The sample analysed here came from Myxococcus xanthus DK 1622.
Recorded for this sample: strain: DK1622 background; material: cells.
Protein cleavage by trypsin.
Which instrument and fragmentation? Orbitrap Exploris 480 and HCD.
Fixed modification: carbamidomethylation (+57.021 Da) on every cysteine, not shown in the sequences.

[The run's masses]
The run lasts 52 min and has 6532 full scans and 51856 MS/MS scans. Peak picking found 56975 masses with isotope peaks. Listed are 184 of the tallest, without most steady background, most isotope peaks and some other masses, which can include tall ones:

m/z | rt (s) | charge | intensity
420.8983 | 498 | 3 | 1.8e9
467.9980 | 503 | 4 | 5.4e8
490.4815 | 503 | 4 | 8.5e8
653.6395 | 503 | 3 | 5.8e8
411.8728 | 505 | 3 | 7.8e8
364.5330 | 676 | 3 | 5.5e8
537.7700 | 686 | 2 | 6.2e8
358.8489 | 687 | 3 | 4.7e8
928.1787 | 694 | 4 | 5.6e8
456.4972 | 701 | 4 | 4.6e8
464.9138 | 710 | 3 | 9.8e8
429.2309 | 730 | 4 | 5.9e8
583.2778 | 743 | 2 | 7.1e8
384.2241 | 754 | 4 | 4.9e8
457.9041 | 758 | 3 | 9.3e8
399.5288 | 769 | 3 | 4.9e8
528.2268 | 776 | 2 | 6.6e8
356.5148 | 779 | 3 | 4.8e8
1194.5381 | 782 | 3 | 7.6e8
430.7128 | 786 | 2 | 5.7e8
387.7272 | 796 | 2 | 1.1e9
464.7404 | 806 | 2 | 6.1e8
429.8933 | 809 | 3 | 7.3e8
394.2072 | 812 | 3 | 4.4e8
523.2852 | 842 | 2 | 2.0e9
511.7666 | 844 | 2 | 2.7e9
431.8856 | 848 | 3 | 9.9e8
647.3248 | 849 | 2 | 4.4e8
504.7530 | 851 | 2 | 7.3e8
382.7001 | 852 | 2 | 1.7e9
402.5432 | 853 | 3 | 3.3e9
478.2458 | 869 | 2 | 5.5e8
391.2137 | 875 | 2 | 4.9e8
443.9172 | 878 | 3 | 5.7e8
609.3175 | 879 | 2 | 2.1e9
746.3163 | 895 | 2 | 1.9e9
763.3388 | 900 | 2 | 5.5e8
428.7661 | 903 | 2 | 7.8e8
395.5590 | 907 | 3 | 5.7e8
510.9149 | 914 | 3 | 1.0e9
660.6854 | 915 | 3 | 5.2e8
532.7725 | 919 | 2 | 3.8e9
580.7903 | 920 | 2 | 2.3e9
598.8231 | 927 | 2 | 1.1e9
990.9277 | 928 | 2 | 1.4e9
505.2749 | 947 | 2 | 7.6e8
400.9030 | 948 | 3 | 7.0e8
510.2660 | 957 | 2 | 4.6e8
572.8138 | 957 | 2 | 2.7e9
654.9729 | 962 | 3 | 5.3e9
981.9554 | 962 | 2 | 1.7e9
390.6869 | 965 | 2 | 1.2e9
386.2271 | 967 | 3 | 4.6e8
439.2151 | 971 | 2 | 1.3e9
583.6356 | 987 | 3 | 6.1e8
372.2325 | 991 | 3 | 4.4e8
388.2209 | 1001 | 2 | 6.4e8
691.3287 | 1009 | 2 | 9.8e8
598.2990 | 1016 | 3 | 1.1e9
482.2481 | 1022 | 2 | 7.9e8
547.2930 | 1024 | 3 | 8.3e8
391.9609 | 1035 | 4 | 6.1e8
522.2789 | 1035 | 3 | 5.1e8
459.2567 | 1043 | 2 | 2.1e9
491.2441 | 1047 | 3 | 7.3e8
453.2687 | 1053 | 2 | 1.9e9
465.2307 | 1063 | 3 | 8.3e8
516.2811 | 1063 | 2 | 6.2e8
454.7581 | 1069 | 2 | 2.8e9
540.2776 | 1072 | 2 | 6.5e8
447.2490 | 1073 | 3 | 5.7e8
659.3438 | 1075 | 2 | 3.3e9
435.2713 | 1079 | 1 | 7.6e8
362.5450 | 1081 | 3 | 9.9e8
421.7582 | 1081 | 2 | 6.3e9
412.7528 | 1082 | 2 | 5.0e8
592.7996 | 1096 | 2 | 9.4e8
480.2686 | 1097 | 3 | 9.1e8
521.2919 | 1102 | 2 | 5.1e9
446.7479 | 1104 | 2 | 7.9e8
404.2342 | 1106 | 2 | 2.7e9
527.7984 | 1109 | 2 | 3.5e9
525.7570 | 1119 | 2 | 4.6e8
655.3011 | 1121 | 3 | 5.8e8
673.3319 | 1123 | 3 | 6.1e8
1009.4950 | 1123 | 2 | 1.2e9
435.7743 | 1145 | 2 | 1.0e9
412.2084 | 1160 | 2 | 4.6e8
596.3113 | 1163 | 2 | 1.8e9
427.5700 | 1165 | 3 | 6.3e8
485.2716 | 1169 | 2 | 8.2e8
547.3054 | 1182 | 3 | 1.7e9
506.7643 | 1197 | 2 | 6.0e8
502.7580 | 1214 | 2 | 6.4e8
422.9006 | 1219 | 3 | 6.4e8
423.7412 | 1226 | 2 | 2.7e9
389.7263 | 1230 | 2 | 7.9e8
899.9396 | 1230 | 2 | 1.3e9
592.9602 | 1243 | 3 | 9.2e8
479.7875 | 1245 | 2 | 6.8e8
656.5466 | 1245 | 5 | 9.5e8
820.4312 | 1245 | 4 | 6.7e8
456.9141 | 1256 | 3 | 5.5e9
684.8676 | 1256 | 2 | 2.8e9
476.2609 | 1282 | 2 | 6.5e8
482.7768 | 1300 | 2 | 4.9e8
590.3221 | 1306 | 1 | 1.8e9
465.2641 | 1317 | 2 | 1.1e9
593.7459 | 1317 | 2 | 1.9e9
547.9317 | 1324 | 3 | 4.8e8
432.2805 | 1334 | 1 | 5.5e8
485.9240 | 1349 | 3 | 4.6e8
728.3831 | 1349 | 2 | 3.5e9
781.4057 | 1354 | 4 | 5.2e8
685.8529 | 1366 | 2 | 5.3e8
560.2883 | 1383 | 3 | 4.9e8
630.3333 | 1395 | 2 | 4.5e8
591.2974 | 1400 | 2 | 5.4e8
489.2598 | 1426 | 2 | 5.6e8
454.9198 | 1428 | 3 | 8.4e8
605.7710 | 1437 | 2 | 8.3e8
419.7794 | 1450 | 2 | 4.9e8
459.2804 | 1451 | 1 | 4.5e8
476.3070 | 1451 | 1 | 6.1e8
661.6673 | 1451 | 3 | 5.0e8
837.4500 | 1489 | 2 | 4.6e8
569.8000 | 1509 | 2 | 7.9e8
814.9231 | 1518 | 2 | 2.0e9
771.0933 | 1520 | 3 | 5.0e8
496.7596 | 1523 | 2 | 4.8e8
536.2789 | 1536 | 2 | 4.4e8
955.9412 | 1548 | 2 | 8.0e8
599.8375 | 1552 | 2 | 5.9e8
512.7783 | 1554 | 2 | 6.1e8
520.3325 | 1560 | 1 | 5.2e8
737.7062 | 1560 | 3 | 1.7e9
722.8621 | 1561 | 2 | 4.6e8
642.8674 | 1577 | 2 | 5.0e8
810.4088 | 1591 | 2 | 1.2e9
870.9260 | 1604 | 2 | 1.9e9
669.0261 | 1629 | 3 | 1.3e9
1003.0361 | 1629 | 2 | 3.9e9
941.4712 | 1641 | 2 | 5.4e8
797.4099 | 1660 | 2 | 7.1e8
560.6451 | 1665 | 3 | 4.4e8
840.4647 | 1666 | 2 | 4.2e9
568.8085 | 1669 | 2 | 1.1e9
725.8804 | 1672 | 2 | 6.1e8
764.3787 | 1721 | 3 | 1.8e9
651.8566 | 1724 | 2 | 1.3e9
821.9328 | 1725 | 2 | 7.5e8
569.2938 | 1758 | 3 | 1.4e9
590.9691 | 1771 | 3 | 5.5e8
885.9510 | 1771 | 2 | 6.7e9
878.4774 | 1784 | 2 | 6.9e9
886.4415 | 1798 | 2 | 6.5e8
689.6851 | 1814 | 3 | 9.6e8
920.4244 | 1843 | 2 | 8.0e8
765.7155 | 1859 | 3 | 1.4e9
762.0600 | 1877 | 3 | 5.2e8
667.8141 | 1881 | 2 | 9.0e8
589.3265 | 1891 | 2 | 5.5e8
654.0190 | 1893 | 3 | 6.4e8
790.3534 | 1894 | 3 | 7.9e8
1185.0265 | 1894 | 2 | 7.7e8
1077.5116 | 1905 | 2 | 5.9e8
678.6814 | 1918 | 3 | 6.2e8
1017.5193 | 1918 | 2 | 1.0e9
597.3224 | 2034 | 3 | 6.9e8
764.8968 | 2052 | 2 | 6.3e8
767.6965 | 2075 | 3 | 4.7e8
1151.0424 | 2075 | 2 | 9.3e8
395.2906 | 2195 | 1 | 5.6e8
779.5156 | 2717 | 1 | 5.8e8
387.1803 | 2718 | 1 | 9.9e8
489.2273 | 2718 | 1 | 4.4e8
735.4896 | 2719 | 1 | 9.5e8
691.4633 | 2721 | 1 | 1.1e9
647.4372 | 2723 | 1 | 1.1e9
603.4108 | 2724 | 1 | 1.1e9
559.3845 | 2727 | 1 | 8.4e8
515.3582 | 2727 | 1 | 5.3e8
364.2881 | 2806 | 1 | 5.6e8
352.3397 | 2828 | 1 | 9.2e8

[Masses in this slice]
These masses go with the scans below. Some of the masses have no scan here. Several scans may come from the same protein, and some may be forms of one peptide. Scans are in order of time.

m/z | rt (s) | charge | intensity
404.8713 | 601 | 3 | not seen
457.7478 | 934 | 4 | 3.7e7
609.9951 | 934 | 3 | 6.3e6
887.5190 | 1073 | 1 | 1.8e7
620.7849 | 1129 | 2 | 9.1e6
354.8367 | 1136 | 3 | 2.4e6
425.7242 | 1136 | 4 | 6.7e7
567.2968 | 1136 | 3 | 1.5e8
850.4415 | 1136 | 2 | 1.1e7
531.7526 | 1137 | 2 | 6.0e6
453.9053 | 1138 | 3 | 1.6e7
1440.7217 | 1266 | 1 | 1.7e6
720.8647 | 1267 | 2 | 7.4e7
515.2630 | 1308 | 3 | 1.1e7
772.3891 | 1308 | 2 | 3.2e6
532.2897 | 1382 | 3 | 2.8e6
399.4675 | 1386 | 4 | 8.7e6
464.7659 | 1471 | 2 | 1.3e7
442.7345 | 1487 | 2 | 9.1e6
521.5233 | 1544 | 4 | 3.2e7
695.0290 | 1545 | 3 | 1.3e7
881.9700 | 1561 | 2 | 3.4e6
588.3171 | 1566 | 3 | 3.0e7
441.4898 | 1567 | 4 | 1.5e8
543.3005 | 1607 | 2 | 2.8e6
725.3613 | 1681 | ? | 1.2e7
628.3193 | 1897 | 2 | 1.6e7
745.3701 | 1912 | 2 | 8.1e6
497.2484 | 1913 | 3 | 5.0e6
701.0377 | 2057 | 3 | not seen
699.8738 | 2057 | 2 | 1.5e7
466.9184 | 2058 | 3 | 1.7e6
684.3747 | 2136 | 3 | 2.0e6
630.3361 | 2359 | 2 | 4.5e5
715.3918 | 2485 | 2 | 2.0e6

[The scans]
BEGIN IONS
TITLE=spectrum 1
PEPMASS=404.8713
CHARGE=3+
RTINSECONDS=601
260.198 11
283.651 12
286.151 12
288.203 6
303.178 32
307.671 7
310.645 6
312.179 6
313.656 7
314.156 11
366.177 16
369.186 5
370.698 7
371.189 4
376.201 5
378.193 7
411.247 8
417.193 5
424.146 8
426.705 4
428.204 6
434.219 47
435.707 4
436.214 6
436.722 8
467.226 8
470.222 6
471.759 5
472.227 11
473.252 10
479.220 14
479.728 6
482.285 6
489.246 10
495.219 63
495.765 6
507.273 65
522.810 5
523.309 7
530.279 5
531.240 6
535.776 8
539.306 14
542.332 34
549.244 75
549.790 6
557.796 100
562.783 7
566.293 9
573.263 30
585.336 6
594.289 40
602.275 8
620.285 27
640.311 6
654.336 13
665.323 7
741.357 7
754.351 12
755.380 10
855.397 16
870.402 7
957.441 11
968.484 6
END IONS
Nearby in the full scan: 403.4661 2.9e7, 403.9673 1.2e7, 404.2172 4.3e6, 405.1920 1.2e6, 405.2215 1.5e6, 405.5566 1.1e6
Peak assignments:
| m/z | ion |
|---|---|
| 312.179 | y2 |
| 411.247 | y3 |
| 482.285 | y4 |
| 539.306 | y5 |
| 654.336 | y6 |
| 755.380 | y7 |
| 378.193 | y7^2 |
| 870.402 | y8 |
| 435.707 | y8^2 |
| 957.441 | y9 |
| 479.220 | y9^2 |
| 369.186 | y7-H2O^2 |
| 426.705 | y8-H2O^2 |
| 470.222 | y9-H2O^2 |
Interpretation: AALSDTDGAVHR (0.90)
From: Lipoprotein (MXAN_1672, Q1DBP9)
Probable co-eluting peptide: VHEEVADMQR, charge 3, m/z 405.19; its peaks: y2 303.178, b3 366.177, y3 434.219, b4 495.219, y4 549.244, b5 594.289, y5 620.285, b6 665.323

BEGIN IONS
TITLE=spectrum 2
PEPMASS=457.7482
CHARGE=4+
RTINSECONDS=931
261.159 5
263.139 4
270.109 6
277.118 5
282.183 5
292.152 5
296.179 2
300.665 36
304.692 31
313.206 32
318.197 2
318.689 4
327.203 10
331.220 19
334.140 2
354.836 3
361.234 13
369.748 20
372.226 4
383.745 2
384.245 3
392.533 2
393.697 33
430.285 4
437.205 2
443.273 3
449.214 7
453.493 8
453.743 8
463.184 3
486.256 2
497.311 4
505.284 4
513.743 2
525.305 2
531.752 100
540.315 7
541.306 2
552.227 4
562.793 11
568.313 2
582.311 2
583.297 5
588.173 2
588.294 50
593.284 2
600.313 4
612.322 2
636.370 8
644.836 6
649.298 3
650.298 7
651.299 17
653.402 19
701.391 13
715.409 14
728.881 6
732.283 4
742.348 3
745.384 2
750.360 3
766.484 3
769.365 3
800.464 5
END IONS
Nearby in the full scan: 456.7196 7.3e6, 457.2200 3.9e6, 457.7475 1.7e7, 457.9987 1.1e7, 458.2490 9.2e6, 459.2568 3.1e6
Peak assignments:
| m/z | ion |
|---|---|
| 331.220 | y2 |
| 300.665 | y5^2 |
| 393.697 | y7^2 |
| 531.752 | y9^2 |
| 354.836 | y9^3 |
| 588.294 | y10^2 |
| 392.533 | y10^3 |
| 644.836 | y11^2 |
| 728.881 | y13^2 |
| 486.256 | y13^3 |
| 372.226 | b3 |
| 540.315 | b5 |
| 653.402 | b6 |
| 327.203 | b6^2 |
| 766.484 | b7 |
| 383.745 | b7^2 |
| 582.311 | y5-H2O |
| 583.297 | y5-NH3 |
| 292.152 | y5-NH3^2 |
| 769.365 | y7-NH3 |
| 449.214 | y8-H2O^2 |
| 636.370 | b6-NH3 |
| 318.197 | b6-H2O^2 |
| 318.689 | b6-NH3^2 |
| 541.306 | b10-H2O^2 |
| 453.493 | parent-NH3^4 |
| 261.159 | internal-LF |
| 270.109 | internal-PGD |
| 277.118 | internal-FE |
| 282.183 | internal-PAI |
| 334.140 | internal-FEG |
| 463.184 | internal-FEGE |
| 453.743 | parent-NH3^4 iso1 |
Interpretation: KDKPAILFEGEPGDRR (0.90)
From: Acetyl-coenzyme A synthetase (acsA, Q1D984)

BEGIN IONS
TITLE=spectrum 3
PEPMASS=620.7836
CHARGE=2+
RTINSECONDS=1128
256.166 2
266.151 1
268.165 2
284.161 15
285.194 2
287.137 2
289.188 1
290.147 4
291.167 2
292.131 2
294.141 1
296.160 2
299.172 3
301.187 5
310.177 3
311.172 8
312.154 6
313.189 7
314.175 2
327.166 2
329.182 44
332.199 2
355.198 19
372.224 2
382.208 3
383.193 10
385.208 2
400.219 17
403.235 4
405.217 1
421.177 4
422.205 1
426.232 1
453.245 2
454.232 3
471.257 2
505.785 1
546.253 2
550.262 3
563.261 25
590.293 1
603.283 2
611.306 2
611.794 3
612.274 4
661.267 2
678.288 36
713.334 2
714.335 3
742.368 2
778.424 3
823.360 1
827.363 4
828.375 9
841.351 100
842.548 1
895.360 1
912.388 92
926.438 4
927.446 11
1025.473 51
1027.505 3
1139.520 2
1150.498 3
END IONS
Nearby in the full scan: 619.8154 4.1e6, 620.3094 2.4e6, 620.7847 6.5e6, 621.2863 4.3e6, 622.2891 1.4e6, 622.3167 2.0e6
Peak assignments:
| m/z | ion |
|---|---|
| 290.147 | y2 |
| 403.235 | y3 |
| 563.261 | y4 |
| 678.288 | y5 |
| 841.351 | y6 |
| 421.177 | y6^2 |
| 912.388 | y7 |
| 1025.473 | y8 |
| 1139.520 | y9 |
| 329.182 | b3 |
| 400.219 | b4 |
| 661.267 | y5-NH3 |
| 895.360 | y7-NH3 |
| 311.172 | b3-H2O |
| 312.154 | b3-NH3 |
| 382.208 | b4-H2O |
| 383.193 | b4-NH3 |
| 546.253 | b5-NH3 |
| 301.187 | a3 |
| 372.224 | a4 |
| 612.274 | parent-NH3^2 |
| 299.172 | internal-NLA |
Interpretation: TNLAYN[Deamidated]CLDR (0.99)
From: Acetyl-coenzyme A synthetase (acsA, Q1D984)

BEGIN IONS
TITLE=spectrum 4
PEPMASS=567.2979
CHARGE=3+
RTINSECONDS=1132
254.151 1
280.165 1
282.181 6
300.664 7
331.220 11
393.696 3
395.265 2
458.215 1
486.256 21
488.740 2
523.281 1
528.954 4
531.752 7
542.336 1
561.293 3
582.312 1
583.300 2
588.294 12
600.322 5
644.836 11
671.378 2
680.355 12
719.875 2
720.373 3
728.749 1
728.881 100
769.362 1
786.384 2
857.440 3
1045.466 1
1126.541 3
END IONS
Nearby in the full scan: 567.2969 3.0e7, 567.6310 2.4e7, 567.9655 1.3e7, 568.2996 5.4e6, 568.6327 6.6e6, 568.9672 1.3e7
Relative to scan 2, the neutral mass is about 128.09 Da lighter. Shared peaks include that scan's y2, y5^2, y7^2, y9^2, y10^2, y11^2, y13^2 and y13^3.
Peak assignments:
| m/z | ion |
|---|---|
| 331.220 | y2 |
| 600.322 | y5 |
| 300.664 | y5^2 |
| 786.384 | y7 |
| 393.696 | y7^2 |
| 458.215 | y8^2 |
| 531.752 | y9^2 |
| 588.294 | y10^2 |
| 644.836 | y11^2 |
| 680.355 | y12^2 |
| 728.881 | y13^2 |
| 486.256 | y13^3 |
| 528.954 | y14^3 |
| 582.312 | y5-H2O |
| 583.300 | y5-NH3 |
| 769.362 | y7-NH3 |
| 1045.466 | y9-NH3 |
| 719.875 | y13-H2O^2 |
| 720.373 | y13-NH3^2 |
| 254.151 | b5-H2O^2 |
| 561.293 | parent-H2O^3 |
| 282.181 | internal-PAI |
| 395.265 | internal-PAIL |
| 542.336 | internal-PAILF |
| 671.378 | internal-PAILFE |
Interpretation: DKPAILFEGEPGDRR (0.99)
From: Acetyl-coenzyme A synthetase (acsA, Q1D984)

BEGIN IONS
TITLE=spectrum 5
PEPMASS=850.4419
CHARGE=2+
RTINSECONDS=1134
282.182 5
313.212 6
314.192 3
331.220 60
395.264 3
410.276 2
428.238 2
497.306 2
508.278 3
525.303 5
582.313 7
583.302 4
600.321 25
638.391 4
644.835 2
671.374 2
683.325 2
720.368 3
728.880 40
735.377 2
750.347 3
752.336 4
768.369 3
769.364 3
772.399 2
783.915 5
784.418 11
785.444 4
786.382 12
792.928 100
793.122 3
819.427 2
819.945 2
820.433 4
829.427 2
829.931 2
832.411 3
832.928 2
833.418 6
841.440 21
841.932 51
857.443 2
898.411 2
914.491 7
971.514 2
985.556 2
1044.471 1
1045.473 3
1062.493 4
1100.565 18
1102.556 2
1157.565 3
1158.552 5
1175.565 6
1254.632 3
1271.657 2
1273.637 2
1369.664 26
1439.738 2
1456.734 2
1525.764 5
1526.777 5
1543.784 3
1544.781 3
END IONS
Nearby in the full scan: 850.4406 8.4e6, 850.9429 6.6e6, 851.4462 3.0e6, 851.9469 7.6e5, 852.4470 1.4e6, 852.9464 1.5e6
Same neutral mass as scan 4, at another charge and at about the same time. Recurring here: scan 4's y2, y5, y7, y11^2 and y13^2.
Peak assignments:
| m/z | ion |
|---|---|
| 331.220 | y2 |
| 600.321 | y5 |
| 786.382 | y7 |
| 1062.493 | y9 |
| 1175.565 | y10 |
| 644.835 | y11^2 |
| 1456.734 | y13 |
| 728.880 | y13^2 |
| 792.928 | y14^2 |
| 525.303 | b5 |
| 638.391 | b6 |
| 785.444 | b7 |
| 914.491 | b8 |
| 971.514 | b9 |
| 1100.565 | b10 |
| 1254.632 | b12 |
| 1369.664 | b13 |
| 1525.764 | b14 |
| 313.212 | y2-H2O |
| 314.192 | y2-NH3 |
| 428.238 | y3-H2O |
| 582.313 | y5-H2O |
| 583.302 | y5-NH3 |
| 768.369 | y7-H2O |
| 769.364 | y7-NH3 |
| 898.411 | y8-NH3 |
| 1044.471 | y9-H2O |
| 1045.473 | y9-NH3 |
| 1157.565 | y10-H2O |
| 1158.552 | y10-NH3 |
| 1439.738 | y13-NH3 |
| 720.368 | y13-NH3^2 |
| 783.915 | y14-H2O^2 |
| 784.418 | y14-NH3^2 |
| 508.278 | b5-NH3 |
| 497.306 | a5 |
| 841.440 | parent-H2O^2 |
| 841.932 | parent-NH3^2 |
| 282.182 | internal-PAI |
| 395.264 | internal-PAIL |
| 410.276 | internal-KPAI |
| 671.374 | internal-PAILFE |
| 1526.777 | b14 iso1 |
Interpretation: DKPAILFEGEPGDRR (0.99)
From: Acetyl-coenzyme A synthetase (acsA, Q1D984)

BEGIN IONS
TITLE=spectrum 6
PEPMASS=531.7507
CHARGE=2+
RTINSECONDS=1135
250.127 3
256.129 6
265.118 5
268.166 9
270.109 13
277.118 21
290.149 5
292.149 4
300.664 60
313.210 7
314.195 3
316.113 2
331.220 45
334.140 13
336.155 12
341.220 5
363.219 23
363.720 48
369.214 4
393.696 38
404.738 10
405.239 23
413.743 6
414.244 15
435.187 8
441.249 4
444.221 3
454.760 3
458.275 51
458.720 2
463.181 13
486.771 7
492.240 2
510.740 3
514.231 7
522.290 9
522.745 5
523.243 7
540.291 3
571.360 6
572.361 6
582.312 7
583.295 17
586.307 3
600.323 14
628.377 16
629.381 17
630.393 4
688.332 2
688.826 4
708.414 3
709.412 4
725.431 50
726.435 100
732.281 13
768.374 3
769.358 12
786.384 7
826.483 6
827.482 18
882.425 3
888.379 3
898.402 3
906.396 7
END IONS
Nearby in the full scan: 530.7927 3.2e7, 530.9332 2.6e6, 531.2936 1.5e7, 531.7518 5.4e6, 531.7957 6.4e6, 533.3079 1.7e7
Against scan 5, the neutral mass is about 637.38 Da lighter. The two peak together, so the shorter may have broken off the longer in the ion source. Shared peaks include scan 5's y2, y5 and y7. Moved by the same mass: scan 5's b9 to 334.140 (b3 here), b10 to 463.181 (b4 here), b13 to 732.281 (b7 here), b14 to 888.379 (b8 here).
Peak assignments:
| m/z | ion |
|---|---|
| 331.220 | y2 |
| 600.323 | y5 |
| 300.664 | y5^2 |
| 786.384 | y7 |
| 393.696 | y7^2 |
| 277.118 | b2 |
| 334.140 | b3 |
| 463.181 | b4 |
| 732.281 | b7 |
| 888.379 | b8 |
| 313.210 | y2-H2O |
| 314.195 | y2-NH3 |
| 582.312 | y5-H2O |
| 583.295 | y5-NH3 |
| 292.149 | y5-NH3^2 |
| 768.374 | y7-H2O |
| 769.358 | y7-NH3 |
| 898.402 | y8-NH3 |
| 435.187 | a4 |
| 522.745 | parent-H2O^2 |
| 523.243 | parent-NH3^2 |
| 270.109 | internal-PGD |
| 316.113 | internal-EGE |
Interpretation: FEGEPGDRR (0.98)
From: Acetyl-coenzyme A synthetase (acsA, Q1D984)

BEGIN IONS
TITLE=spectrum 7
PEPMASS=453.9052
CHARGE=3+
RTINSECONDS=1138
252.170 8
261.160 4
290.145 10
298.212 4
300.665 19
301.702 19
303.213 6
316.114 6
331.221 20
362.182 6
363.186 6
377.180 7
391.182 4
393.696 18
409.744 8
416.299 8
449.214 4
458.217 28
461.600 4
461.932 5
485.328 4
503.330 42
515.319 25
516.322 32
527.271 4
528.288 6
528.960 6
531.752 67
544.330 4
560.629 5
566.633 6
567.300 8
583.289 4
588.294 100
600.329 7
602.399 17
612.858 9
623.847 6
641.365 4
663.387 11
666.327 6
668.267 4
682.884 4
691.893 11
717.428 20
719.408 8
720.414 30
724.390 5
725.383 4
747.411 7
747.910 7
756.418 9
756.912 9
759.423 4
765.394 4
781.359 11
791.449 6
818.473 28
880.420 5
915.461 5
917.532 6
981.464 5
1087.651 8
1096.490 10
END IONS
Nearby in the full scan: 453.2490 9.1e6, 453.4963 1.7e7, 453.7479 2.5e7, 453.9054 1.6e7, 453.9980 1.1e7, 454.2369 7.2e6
Relative to scan 6, the neutral mass is about 297.21 Da heavier. The two peak together, so the shorter may have broken off the longer in the ion source. The peaks in common include scan 6's y2, y5^2 and y7^2.
Peak assignments:
| m/z | ion |
|---|---|
| 331.221 | y2 |
| 300.665 | y5^2 |
| 393.696 | y7^2 |
| 458.217 | y8^2 |
| 531.752 | y9^2 |
| 588.294 | y10^2 |
| 298.212 | b3 |
| 583.289 | y5-NH3 |
| 449.214 | y8-H2O^2 |
| 316.114 | internal-EGE |
Interpretation: AILFEGEPGDRR (0.99)
From: Acetyl-coenzyme A synthetase (acsA, Q1D984)

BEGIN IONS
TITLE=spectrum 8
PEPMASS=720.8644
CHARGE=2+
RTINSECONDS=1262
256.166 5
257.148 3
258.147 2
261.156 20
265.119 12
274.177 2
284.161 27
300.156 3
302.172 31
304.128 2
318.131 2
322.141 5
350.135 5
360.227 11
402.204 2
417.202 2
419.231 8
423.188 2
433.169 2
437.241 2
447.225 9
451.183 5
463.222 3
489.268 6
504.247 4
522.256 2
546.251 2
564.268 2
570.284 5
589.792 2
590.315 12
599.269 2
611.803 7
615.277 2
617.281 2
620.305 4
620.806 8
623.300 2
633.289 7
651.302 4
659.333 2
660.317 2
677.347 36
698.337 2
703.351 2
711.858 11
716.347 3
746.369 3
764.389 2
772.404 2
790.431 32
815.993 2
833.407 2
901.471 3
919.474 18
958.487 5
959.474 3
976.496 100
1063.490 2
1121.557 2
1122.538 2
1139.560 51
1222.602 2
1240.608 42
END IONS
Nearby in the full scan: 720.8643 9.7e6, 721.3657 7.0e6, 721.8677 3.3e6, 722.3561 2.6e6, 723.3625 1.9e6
Peak assignments:
| m/z | ion |
|---|---|
| 261.156 | y2 |
| 360.227 | y3 |
| 489.268 | y4 |
| 590.315 | y5 |
| 677.347 | y6 |
| 790.431 | y7 |
| 919.474 | y8 |
| 976.496 | y9 |
| 1139.560 | y10 |
| 570.284 | y10^2 |
| 1240.608 | y11 |
| 620.806 | y11^2 |
| 302.172 | b3 |
| 522.256 | b5 |
| 651.302 | b6 |
| 764.389 | b7 |
| 659.333 | y6-H2O |
| 660.317 | y6-NH3 |
| 901.471 | y8-H2O |
| 958.487 | y9-H2O |
| 959.474 | y9-NH3 |
| 1121.557 | y10-H2O |
| 1122.538 | y10-NH3 |
| 1222.602 | y11-H2O |
| 611.803 | y11-H2O^2 |
| 284.161 | b3-H2O |
| 447.225 | b4-H2O |
| 504.247 | b5-H2O |
| 633.289 | b6-H2O |
| 746.369 | b7-H2O |
| 833.407 | b8-H2O |
| 1063.490 | b10-H2O |
| 274.177 | a3 |
| 623.300 | a6 |
| 711.858 | parent-H2O^2 |
| 265.119 | internal-TY |
| 300.156 | internal-GEL |
| 304.128 | internal-TYG-H2O |
| 318.131 | internal-STE |
| 322.141 | internal-TYG |
| 350.135 | internal-YGE |
| 451.183 | internal-TYGE |
| 463.222 | internal-YGEL |
Interpretation: SLTYGELSTEVNK (0.99)
From: Acetyl-coenzyme A synthetase (acsA, Q1D984)

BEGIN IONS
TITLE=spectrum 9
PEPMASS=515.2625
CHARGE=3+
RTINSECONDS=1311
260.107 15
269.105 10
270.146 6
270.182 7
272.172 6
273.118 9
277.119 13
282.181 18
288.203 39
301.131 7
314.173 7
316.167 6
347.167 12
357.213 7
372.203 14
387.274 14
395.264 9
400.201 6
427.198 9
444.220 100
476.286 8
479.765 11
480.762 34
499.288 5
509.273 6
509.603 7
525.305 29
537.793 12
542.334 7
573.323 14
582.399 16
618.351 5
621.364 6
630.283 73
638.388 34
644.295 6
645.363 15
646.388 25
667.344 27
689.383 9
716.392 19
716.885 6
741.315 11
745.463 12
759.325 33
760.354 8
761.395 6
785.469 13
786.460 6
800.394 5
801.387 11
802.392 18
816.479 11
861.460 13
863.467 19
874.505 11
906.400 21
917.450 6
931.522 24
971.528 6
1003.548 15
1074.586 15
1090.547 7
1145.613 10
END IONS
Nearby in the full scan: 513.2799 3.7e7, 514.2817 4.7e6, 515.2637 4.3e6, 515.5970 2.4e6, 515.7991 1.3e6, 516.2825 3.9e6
Against scan 5, the neutral mass is about 156.10 Da lighter. Recurring here: that scan's b5, b6 and b9. Moved by the same mass: scan 5's y5 to 444.220 (y4 here), y7 to 630.283 (y6 here), y9 to 906.400 (y8 here).
Peak assignments:
| m/z | ion |
|---|---|
| 347.167 | y3 |
| 444.220 | y4 |
| 630.283 | y6 |
| 759.325 | y7 |
| 906.400 | y8 |
| 525.305 | b5 |
| 638.388 | b6 |
| 971.528 | b9 |
| 273.118 | y2-NH3 |
| 427.198 | y4-NH3 |
| 741.315 | y7-H2O |
| 621.364 | b6-NH3 |
| 282.181 | internal-PAI |
| 395.264 | internal-PAIL |
| 542.334 | internal-PAILF |
Interpretation: DKPAILFEGEPGDR (0.99)
From: Acetyl-coenzyme A synthetase (acsA, Q1D984)
Probable co-eluting peptide: IVGMAAEEYPKLPK, charge 3, m/z 515.95; its peaks: b3 270.182, y5 582.399, y6 745.463, b8 801.387, y7 874.505, y8 1003.548, y9 1074.586

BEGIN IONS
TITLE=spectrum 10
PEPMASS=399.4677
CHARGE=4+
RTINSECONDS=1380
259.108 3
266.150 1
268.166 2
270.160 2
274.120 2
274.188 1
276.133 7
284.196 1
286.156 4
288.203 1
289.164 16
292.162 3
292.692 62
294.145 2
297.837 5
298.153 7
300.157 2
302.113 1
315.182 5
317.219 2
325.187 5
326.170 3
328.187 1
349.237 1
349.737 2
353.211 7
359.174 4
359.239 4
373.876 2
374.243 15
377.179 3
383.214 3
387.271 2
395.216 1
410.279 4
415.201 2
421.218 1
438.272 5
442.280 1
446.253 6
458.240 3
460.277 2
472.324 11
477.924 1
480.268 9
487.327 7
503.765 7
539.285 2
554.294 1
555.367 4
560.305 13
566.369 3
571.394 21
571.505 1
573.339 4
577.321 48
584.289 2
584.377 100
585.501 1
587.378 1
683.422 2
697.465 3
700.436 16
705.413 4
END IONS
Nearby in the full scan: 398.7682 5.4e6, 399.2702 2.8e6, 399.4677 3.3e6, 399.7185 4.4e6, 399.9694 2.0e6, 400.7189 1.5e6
Peak assignments:
| m/z | ion |
|---|---|
| 383.214 | y3 |
| 480.268 | y4 |
| 577.321 | y5 |
| 289.164 | y5^2 |
| 705.413 | y6 |
| 353.211 | y6^2 |
| 446.253 | y7^2 |
| 297.837 | y7^3 |
| 503.765 | y8^2 |
| 560.305 | y9^2 |
| 373.876 | y9^3 |
| 276.133 | b2 |
| 377.179 | b3 |
| 259.108 | b2-NH3 |
| 359.174 | b3-H2O |
| 458.240 | b4-H2O |
| 395.216 | parent-NH3^4 |
| 328.187 | internal-VLD |
| 415.201 | internal-LDW |
Interpretation: FQTVLDWKPPHAR (0.99)
From: Acetyl-coenzyme A synthetase (acsA, Q1D984)

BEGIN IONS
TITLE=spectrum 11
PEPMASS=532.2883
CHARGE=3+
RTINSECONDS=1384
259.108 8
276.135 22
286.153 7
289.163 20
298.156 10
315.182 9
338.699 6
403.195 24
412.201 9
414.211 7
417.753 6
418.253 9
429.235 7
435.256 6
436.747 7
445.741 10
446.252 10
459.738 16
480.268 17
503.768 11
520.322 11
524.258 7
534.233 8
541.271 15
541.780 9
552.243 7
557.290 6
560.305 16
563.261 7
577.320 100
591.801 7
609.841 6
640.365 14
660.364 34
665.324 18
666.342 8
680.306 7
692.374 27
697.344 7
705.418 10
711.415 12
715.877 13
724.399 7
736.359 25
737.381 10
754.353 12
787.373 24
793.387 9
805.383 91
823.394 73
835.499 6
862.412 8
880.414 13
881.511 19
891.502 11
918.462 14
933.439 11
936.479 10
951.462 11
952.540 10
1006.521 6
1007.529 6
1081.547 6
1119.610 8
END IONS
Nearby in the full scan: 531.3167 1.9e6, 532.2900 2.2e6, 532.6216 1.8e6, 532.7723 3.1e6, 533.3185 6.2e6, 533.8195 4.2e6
Same neutral mass as scan 10, in a different charge state and at about the same time. Shared peaks include scan 10's b2, y4, y5, y5^2, y6, y7^2, y8^2 and y9^2.
Peak assignments:
| m/z | ion |
|---|---|
| 480.268 | y4 |
| 577.320 | y5 |
| 289.163 | y5^2 |
| 705.418 | y6 |
| 891.502 | y7 |
| 446.252 | y7^2 |
| 1006.521 | y8 |
| 503.768 | y8^2 |
| 1119.610 | y9 |
| 560.305 | y9^2 |
| 609.841 | y10^2 |
| 660.364 | y11^2 |
| 724.399 | y12^2 |
| 276.135 | b2 |
| 715.877 | y12-NH3^2 |
| 259.108 | b2-NH3 |
| 666.342 | b11-H2O^2 |
| 429.235 | internal-TVLD |
| 1007.529 | y8 iso1 |
Interpretation: FQTVLDWKPPHAR (0.99)
From: Acetyl-coenzyme A synthetase (acsA, Q1D984)

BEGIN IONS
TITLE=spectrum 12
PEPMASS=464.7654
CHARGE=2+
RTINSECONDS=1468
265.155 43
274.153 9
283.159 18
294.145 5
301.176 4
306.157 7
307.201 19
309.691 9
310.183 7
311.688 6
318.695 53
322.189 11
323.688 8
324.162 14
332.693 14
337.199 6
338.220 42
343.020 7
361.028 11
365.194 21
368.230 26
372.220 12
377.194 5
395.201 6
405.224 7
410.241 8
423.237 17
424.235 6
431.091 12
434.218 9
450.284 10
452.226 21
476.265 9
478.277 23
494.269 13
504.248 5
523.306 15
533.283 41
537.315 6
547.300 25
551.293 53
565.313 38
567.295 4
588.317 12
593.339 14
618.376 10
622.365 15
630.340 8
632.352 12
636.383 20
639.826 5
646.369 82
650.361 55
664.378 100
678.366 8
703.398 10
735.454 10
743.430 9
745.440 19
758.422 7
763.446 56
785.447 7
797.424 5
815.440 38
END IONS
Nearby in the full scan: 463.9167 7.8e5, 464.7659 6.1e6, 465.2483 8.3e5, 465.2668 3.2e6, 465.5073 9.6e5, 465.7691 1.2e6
Peak assignments:
| m/z | ion |
|---|---|
| 265.155 | y2 |
| 588.317 | y5 |
| 758.422 | y7 |
| 815.440 | y8 |
| 478.277 | b5 |
| 565.313 | b6 |
| 283.159 | b6^2 |
| 664.378 | b7 |
| 332.693 | b7^2 |
| 763.446 | b8 |
| 797.424 | y8-H2O |
| 547.300 | b6-H2O |
| 274.153 | b6-H2O^2 |
| 646.369 | b7-H2O |
| 323.688 | b7-H2O^2 |
| 745.440 | b8-H2O |
| 450.284 | a5 |
| 537.315 | a6 |
| 636.383 | a7 |
| 735.454 | a8 |
| 365.194 | internal-GAVH |
| 395.201 | internal-AVHS |
| 423.237 | internal-VHSV |
Interpretation: IGAVHSVVF (0.99)
From: Acetyl-coenzyme A synthetase (acsA, Q1D984)

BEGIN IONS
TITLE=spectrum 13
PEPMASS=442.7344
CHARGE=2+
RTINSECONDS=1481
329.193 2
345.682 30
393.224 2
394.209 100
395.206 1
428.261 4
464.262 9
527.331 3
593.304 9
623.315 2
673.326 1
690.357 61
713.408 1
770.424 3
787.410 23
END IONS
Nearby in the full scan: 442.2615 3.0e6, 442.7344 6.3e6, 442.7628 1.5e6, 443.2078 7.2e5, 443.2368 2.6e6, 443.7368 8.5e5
Peak assignments:
| m/z | ion |
|---|---|
| 393.224 | y3 |
| 464.262 | y4 |
| 593.304 | y5 |
| 690.357 | y6 |
| 345.682 | y6^2 |
| 787.410 | y7 |
| 394.209 | y7^2 |
| 673.326 | y6-NH3 |
Interpretation: PPPEAFAR (0.99)
From: Acetyl-coenzyme A synthetase (acsA, Q1D984)

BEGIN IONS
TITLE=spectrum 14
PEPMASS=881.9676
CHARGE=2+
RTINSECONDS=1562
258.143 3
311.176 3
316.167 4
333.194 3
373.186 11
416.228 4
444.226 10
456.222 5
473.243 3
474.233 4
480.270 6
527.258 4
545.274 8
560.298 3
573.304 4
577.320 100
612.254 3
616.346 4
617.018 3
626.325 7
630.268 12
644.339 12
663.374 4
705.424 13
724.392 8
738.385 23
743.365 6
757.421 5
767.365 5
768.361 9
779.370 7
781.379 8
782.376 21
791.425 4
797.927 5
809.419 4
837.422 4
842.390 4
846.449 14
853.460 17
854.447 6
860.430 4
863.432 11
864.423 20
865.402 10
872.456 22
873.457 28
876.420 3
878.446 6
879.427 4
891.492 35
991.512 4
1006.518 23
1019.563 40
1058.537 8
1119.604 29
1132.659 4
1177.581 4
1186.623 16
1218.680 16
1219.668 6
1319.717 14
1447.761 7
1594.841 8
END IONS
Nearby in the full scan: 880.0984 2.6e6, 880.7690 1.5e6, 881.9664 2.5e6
Against scan 11, this peptide measures about 168.08 Da heavier. Shared peaks include that scan's y4, y5, y6, y7, y8, y9, y9^2 and y12^2.
Peak assignments:
| m/z | ion |
|---|---|
| 480.270 | y4 |
| 577.320 | y5 |
| 705.424 | y6 |
| 891.492 | y7 |
| 1006.518 | y8 |
| 1119.604 | y9 |
| 560.298 | y9^2 |
| 1218.680 | y10 |
| 1319.717 | y11 |
| 1447.761 | y12 |
| 724.392 | y12^2 |
| 1594.841 | y13 |
| 797.927 | y13^2 |
| 846.449 | y14^2 |
| 316.167 | b3 |
| 444.226 | b4 |
| 545.274 | b5 |
| 644.339 | b6 |
| 757.421 | b7 |
| 872.456 | b8 |
| 1058.537 | b9 |
| 1186.623 | b10 |
| 527.258 | b5-H2O |
| 626.325 | b6-H2O |
| 854.447 | b8-H2O |
| 416.228 | a4 |
| 616.346 | a6 |
| 873.457 | parent-NH3^2 |
| 373.186 | internal-PFQ |
| 474.233 | internal-PFQT |
| 573.304 | internal-PFQTV |
Interpretation: APFQTVLDWKPPHAR (0.90)
From: Acetyl-coenzyme A synthetase (acsA, Q1D984)

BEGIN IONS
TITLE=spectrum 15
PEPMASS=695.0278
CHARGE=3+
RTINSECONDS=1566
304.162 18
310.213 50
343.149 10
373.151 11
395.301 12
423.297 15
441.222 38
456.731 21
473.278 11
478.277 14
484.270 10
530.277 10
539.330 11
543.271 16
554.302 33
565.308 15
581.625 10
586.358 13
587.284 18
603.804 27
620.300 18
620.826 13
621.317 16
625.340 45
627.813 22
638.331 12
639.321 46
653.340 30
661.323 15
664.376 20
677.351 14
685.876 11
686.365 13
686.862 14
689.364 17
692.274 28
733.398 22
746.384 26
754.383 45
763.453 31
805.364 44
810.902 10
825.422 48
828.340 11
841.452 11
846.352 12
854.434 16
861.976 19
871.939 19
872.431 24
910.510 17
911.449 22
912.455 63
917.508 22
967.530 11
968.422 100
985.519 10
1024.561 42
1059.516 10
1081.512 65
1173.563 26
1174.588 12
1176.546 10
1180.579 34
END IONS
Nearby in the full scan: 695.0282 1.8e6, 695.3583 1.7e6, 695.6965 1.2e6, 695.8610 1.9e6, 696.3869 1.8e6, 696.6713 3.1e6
Against scan 12, this peptide measures about 1154.55 Da heavier. The peaks in common include that scan's b5, b6, b7 and b8.
Peak assignments:
| m/z | ion |
|---|---|
| 304.162 | y2 |
| 441.222 | y3 |
| 554.302 | y4 |
| 625.340 | y5 |
| 754.383 | y6 |
| 825.422 | y7 |
| 912.455 | y8 |
| 456.731 | y8^2 |
| 1059.516 | y9 |
| 1173.563 | y11 |
| 587.284 | y11^2 |
| 871.939 | y16^2 |
| 638.331 | y18^3 |
| 478.277 | b5 |
| 565.308 | b6 |
| 664.376 | b7 |
| 763.453 | b8 |
| 910.510 | b9 |
| 967.530 | b10 |
| 484.270 | b10^2 |
| 1024.561 | b11 |
| 620.826 | b13-H2O^2 |
| 689.364 | parent-NH3^3 |
Interpretation: IGAVHSVVFGGFSAEALHER (0.99)
From: Acetyl-coenzyme A synthetase (acsA, Q1D984)

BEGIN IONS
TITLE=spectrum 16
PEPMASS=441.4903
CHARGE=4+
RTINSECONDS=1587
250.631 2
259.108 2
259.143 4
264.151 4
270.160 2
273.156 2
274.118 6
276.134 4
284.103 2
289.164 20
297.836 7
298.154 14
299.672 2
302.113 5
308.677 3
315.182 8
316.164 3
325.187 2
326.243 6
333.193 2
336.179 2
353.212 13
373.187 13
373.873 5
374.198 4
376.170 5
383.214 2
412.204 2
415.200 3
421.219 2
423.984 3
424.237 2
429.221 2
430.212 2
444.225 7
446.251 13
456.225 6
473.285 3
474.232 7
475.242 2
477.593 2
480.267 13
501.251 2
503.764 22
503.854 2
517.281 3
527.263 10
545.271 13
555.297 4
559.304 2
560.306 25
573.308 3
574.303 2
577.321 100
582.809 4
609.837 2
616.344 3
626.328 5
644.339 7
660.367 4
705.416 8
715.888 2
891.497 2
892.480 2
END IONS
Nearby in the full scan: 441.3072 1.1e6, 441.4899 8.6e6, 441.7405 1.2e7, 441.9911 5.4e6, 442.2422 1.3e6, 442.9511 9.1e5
Same neutral mass as scan 14, at another charge and at about the same time. Recurring here: that scan's b4, b5, b6, y4, y5, y6, y7 and y9^2.
Peak assignments:
| m/z | ion |
|---|---|
| 383.214 | y3 |
| 480.267 | y4 |
| 577.321 | y5 |
| 289.164 | y5^2 |
| 705.416 | y6 |
| 353.212 | y6^2 |
| 891.497 | y7 |
| 446.251 | y7^2 |
| 297.836 | y7^3 |
| 503.764 | y8^2 |
| 336.179 | y8^3 |
| 560.306 | y9^2 |
| 373.873 | y9^3 |
| 609.837 | y10^2 |
| 660.367 | y11^2 |
| 316.164 | b3 |
| 444.225 | b4 |
| 545.271 | b5 |
| 644.339 | b6 |
| 715.888 | y12-NH3^2 |
| 298.154 | b3-H2O |
| 527.263 | b5-H2O |
| 626.328 | b6-H2O |
| 616.344 | a6 |
| 274.118 | internal-DW-CO |
| 276.134 | internal-FQ |
| 302.113 | internal-DW |
| 315.182 | internal-WK |
| 373.187 | internal-PFQ |
| 415.200 | internal-LDW |
| 430.212 | internal-DWK |
| 474.232 | internal-PFQT |
Interpretation: APFQTVLDWKPPHAR (0.99)
From: Acetyl-coenzyme A synthetase (acsA, Q1D984)

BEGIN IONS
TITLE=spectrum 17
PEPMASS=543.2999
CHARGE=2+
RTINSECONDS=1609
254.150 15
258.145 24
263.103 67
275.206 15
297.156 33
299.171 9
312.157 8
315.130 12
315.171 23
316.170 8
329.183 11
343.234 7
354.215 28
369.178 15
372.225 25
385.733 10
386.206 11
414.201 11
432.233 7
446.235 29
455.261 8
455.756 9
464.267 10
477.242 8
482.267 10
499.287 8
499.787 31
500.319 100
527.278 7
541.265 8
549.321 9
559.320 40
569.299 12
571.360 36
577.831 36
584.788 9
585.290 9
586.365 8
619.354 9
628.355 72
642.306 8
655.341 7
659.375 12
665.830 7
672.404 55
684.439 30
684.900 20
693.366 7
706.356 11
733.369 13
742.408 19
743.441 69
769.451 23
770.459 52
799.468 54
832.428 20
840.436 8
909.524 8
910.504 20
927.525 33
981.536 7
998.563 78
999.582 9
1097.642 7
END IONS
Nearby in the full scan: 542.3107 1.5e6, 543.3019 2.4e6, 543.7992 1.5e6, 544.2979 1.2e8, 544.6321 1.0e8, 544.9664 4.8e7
Peak assignments:
| m/z | ion |
|---|---|
| 446.235 | y4 |
| 559.320 | y5 |
| 672.404 | y6 |
| 743.441 | y7 |
| 372.225 | y7^2 |
| 414.201 | b5 |
| 527.278 | b6 |
| 840.436 | b9 |
| 386.206 | a5 |
| 499.287 | a6 |
Interpretation: GDGLALLAEAR (0.99)
From: Phospho-2-dehydro-3-deoxyheptonate aldolase (aroF, Q1CZH7)
Probable co-eluting peptide: FDITGVAQDLAPQKK, charge 3, m/z 544.30; its peaks: b2 263.103, y2 275.206, y4 500.319, y5 571.360, y6 684.439, y7 799.468, y8 927.525, y9 998.563

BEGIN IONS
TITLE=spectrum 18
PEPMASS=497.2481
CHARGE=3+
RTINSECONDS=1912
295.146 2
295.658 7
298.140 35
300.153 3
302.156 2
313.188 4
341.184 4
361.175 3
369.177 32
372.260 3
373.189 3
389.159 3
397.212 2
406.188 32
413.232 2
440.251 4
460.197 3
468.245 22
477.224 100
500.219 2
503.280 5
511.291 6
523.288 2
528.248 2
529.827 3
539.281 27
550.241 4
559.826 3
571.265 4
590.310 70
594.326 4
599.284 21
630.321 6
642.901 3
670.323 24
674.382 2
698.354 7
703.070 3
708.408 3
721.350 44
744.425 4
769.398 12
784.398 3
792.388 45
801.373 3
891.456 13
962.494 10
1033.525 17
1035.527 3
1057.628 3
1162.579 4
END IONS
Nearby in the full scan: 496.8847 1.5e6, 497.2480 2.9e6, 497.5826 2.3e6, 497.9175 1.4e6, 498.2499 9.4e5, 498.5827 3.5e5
Peak assignments:
| m/z | ion |
|---|---|
| 406.188 | y3 |
| 477.224 | y4 |
| 590.310 | y5 |
| 295.658 | y5^2 |
| 721.350 | y6 |
| 361.175 | y6^2 |
| 792.388 | y7 |
| 891.456 | y8 |
| 962.494 | y9 |
| 1033.525 | y10 |
| 1162.579 | y11 |
| 630.321 | y12^2 |
| 528.248 | b5 |
| 599.284 | b6 |
| 698.354 | b7 |
| 769.398 | b8 |
| 389.159 | y3-NH3 |
| 460.197 | y4-NH3 |
| 298.140 | internal-PEA |
| 302.156 | internal-VAM |
| 313.188 | internal-AAVA |
| 369.177 | internal-PEAA |
| 373.189 | internal-AVAM |
| 397.212 | internal-VPEA |
| 468.245 | internal-PEAAV |
| 539.281 | internal-PEAAVA |
Interpretation: MVPEAAVAMLACAR (0.99)
From: Acetyl-coenzyme A synthetase (acsA, Q1D984)

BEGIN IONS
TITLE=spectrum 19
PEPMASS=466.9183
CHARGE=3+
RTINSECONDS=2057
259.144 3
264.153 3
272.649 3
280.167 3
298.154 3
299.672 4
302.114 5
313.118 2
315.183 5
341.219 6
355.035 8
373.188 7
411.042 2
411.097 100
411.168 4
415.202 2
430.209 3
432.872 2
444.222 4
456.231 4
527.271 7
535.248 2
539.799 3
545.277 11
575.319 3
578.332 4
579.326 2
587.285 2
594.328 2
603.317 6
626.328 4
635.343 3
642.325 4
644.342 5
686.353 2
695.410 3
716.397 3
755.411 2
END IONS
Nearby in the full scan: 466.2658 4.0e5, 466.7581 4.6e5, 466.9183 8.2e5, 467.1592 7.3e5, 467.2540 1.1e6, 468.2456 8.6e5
Compared with scan 14, this peptide measures about 364.19 Da lighter. The peaks in common include scan 14's b4, b5 and b6. Shifted by that mass: scan 14's y8 to 642.325 (y5 here), y9 to 755.411 (y6 here).
Peak assignments:
| m/z | ion |
|---|---|
| 341.219 | y3 |
| 264.153 | y4^2 |
| 642.325 | y5 |
| 755.411 | y6 |
| 444.222 | b4 |
| 545.277 | b5 |
| 644.342 | b6 |
| 298.154 | b3-H2O |
| 626.328 | b6-H2O |
Interpretation: APFQTVLDWKPP (0.99)
From: Acetyl-coenzyme A synthetase (acsA, Q1D984)

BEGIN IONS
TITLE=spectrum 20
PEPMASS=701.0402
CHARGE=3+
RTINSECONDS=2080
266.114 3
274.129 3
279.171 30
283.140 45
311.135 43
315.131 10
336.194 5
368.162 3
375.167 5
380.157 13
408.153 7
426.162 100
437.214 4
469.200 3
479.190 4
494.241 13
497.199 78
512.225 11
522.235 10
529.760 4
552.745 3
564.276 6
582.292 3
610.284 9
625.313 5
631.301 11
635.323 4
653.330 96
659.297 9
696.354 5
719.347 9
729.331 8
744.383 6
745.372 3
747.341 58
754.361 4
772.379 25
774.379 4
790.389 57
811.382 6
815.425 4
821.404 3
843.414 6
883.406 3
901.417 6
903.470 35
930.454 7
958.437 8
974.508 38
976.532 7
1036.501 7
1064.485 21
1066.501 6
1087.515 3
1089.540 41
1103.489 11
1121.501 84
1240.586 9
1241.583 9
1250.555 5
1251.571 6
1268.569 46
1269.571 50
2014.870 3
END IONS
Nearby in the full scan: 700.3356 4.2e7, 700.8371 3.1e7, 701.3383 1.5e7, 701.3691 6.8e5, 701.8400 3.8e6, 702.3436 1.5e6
Peak assignments: no assignments
Interpretation: no reliable match

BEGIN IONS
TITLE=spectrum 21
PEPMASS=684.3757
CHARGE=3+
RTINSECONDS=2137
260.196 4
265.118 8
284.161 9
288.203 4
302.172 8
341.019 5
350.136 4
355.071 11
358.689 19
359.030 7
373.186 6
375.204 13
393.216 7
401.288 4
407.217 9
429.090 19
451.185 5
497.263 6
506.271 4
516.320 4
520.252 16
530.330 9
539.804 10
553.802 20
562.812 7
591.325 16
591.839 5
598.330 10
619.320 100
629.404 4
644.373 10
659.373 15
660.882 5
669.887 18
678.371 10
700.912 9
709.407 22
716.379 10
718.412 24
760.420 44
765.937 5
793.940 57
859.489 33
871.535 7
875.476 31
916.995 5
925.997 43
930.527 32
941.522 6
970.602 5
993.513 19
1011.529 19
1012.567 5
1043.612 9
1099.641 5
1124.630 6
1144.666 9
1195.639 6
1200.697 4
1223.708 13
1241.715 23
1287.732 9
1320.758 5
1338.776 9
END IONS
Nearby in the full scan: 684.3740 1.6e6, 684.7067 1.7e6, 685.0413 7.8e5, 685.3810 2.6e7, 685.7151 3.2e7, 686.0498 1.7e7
Relative to scan 8, the neutral mass is about 610.39 Da heavier. Shared peaks include that scan's b3. Moved by the same mass: that scan's y2 to 871.535 (y8 here), y3 to 970.602 (y9 here), y4 to 1099.641 (y10 here), y5 to 1200.697 (y11 here), y6 to 1287.732 (y12 here).
Peak assignments:
| m/z | ion |
|---|---|
| 260.196 | y2 |
| 516.320 | y5 |
| 629.404 | y6 |
| 871.535 | y8 |
| 970.602 | y9 |
| 1099.641 | y10 |
| 1200.697 | y11 |
| 1287.732 | y12 |
| 644.373 | y12^2 |
| 700.912 | y13^2 |
| 793.940 | y15^2 |
| 875.476 | y16^2 |
| 925.997 | y17^2 |
| 302.172 | b3 |
| 591.839 | y11-H2O^2 |
| 916.995 | y17-H2O^2 |
| 284.161 | b3-H2O |
| 678.371 | parent-H2O^3 |
| 350.136 | internal-YGE |
| 451.185 | internal-TYGE |
Interpretation: SLTYGELSTEVNKLANALK (0.90)
From: Acetyl-coenzyme A synthetase (acsA, Q1D984)

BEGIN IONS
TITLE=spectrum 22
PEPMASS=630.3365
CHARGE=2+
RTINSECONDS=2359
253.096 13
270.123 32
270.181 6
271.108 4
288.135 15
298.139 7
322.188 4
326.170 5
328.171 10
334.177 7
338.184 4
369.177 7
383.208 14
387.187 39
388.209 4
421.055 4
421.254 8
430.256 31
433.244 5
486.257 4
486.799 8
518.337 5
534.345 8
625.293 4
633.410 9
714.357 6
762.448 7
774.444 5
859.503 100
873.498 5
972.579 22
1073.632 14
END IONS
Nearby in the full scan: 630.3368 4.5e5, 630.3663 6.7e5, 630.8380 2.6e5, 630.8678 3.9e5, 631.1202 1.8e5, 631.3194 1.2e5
Peak assignments:
| m/z | ion |
|---|---|
| 387.187 | y4 |
| 486.257 | y5 |
| 714.357 | y7 |
| 270.181 | b3 |
| 433.244 | b4 |
| 873.498 | b8 |
| 369.177 | y4-H2O |
Interpretation: VGIYLPMVPEAA (0.85) or another sequence or form (0.15)
From: Acetyl-coenzyme A synthetase (acsA, Q1D984)

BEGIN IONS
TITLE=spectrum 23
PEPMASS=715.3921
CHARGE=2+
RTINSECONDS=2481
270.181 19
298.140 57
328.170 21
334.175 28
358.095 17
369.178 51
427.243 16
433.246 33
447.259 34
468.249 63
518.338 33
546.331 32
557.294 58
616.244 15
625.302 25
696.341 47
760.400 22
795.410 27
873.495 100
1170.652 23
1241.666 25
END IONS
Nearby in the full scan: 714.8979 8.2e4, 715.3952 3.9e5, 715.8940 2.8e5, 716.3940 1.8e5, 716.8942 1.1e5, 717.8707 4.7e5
Relative to scan 22, the neutral mass is about 170.11 Da heavier. Shared peaks include that scan's b3, b4 and b8. Moved by the same mass: scan 22's y4 to 557.294 (y6 here).
Peak assignments:
| m/z | ion |
|---|---|
| 557.294 | y6 |
| 270.181 | b3 |
| 433.246 | b4 |
| 546.331 | b5 |
| 873.495 | b8 |
| 1241.666 | b12 |
| 518.338 | a5 |
| 298.140 | internal-PEA |
| 328.170 | internal-PMV |
| 334.175 | internal-GIY |
| 369.178 | internal-PEAA |
| 447.259 | internal-GIYL |
| 468.249 | internal-PEAAV |
| 625.302 | internal-PMVPEA |
Interpretation: VGIYLPMVPEAAVA (0.90)
From: Acetyl-coenzyme A synthetase (acsA, Q1D984)

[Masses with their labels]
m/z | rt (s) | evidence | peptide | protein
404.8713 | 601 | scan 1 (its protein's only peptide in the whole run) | AALSDTDGAVHR | Lipoprotein (Q1DBP9) (rests on one peptide)
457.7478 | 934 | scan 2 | KDKPAILFEGEPGDRR | acsA
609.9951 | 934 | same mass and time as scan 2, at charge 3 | KDKPAILFEGEPGDRR | acsA
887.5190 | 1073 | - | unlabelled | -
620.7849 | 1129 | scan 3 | TNLAYN[Deamidated]CLDR | acsA
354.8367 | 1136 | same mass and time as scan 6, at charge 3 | FEGEPGDRR | acsA
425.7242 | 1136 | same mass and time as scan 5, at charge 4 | DKPAILFEGEPGDRR | acsA
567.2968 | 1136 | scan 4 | DKPAILFEGEPGDRR | acsA
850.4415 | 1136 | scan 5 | DKPAILFEGEPGDRR | acsA
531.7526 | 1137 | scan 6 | FEGEPGDRR | acsA
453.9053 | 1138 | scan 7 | AILFEGEPGDRR | acsA
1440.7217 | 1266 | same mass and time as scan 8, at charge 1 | SLTYGELSTEVNK | acsA
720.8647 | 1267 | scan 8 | SLTYGELSTEVNK | acsA
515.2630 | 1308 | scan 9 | DKPAILFEGEPGDR | acsA
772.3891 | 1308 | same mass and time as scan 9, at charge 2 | DKPAILFEGEPGDR | acsA
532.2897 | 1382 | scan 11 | FQTVLDWKPPHAR | acsA
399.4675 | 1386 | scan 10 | FQTVLDWKPPHAR | acsA
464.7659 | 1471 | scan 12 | IGAVHSVVF | acsA
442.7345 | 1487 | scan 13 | PPPEAFAR | acsA
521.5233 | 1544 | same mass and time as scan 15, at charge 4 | IGAVHSVVFGGFSAEALHER | acsA
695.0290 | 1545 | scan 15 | IGAVHSVVFGGFSAEALHER | acsA
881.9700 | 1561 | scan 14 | APFQTVLDWKPPHAR | acsA
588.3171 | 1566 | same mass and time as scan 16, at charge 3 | APFQTVLDWKPPHAR | acsA
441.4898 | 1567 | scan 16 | APFQTVLDWKPPHAR | acsA
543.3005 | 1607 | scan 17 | GDGLALLAEAR | aroF
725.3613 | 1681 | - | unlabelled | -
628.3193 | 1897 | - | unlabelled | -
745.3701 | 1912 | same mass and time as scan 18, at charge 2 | MVPEAAVAMLACAR | acsA
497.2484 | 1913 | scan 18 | MVPEAAVAMLACAR | acsA
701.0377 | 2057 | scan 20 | unlabelled | -
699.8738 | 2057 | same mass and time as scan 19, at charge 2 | APFQTVLDWKPP | acsA
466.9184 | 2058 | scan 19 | APFQTVLDWKPP | acsA
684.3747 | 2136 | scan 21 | SLTYGELSTEVNKLANALK | acsA
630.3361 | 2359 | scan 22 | VGIYLPMVPEAA | acsA
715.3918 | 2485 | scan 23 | VGIYLPMVPEAAVA | acsA

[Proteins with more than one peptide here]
- Scans 2, 3, 4, 5, 6, 7, 8, 9, 10, 11, 12, 13, 14, 15, 16, 18, 19, 21, 22 and 23: 17 peptides of Acetyl-coenzyme A synthetase (acsA, Q1D984). These scans cover residues 26-33, 70-84, 91-100, 106-140 and 150-189 of its 658 residues.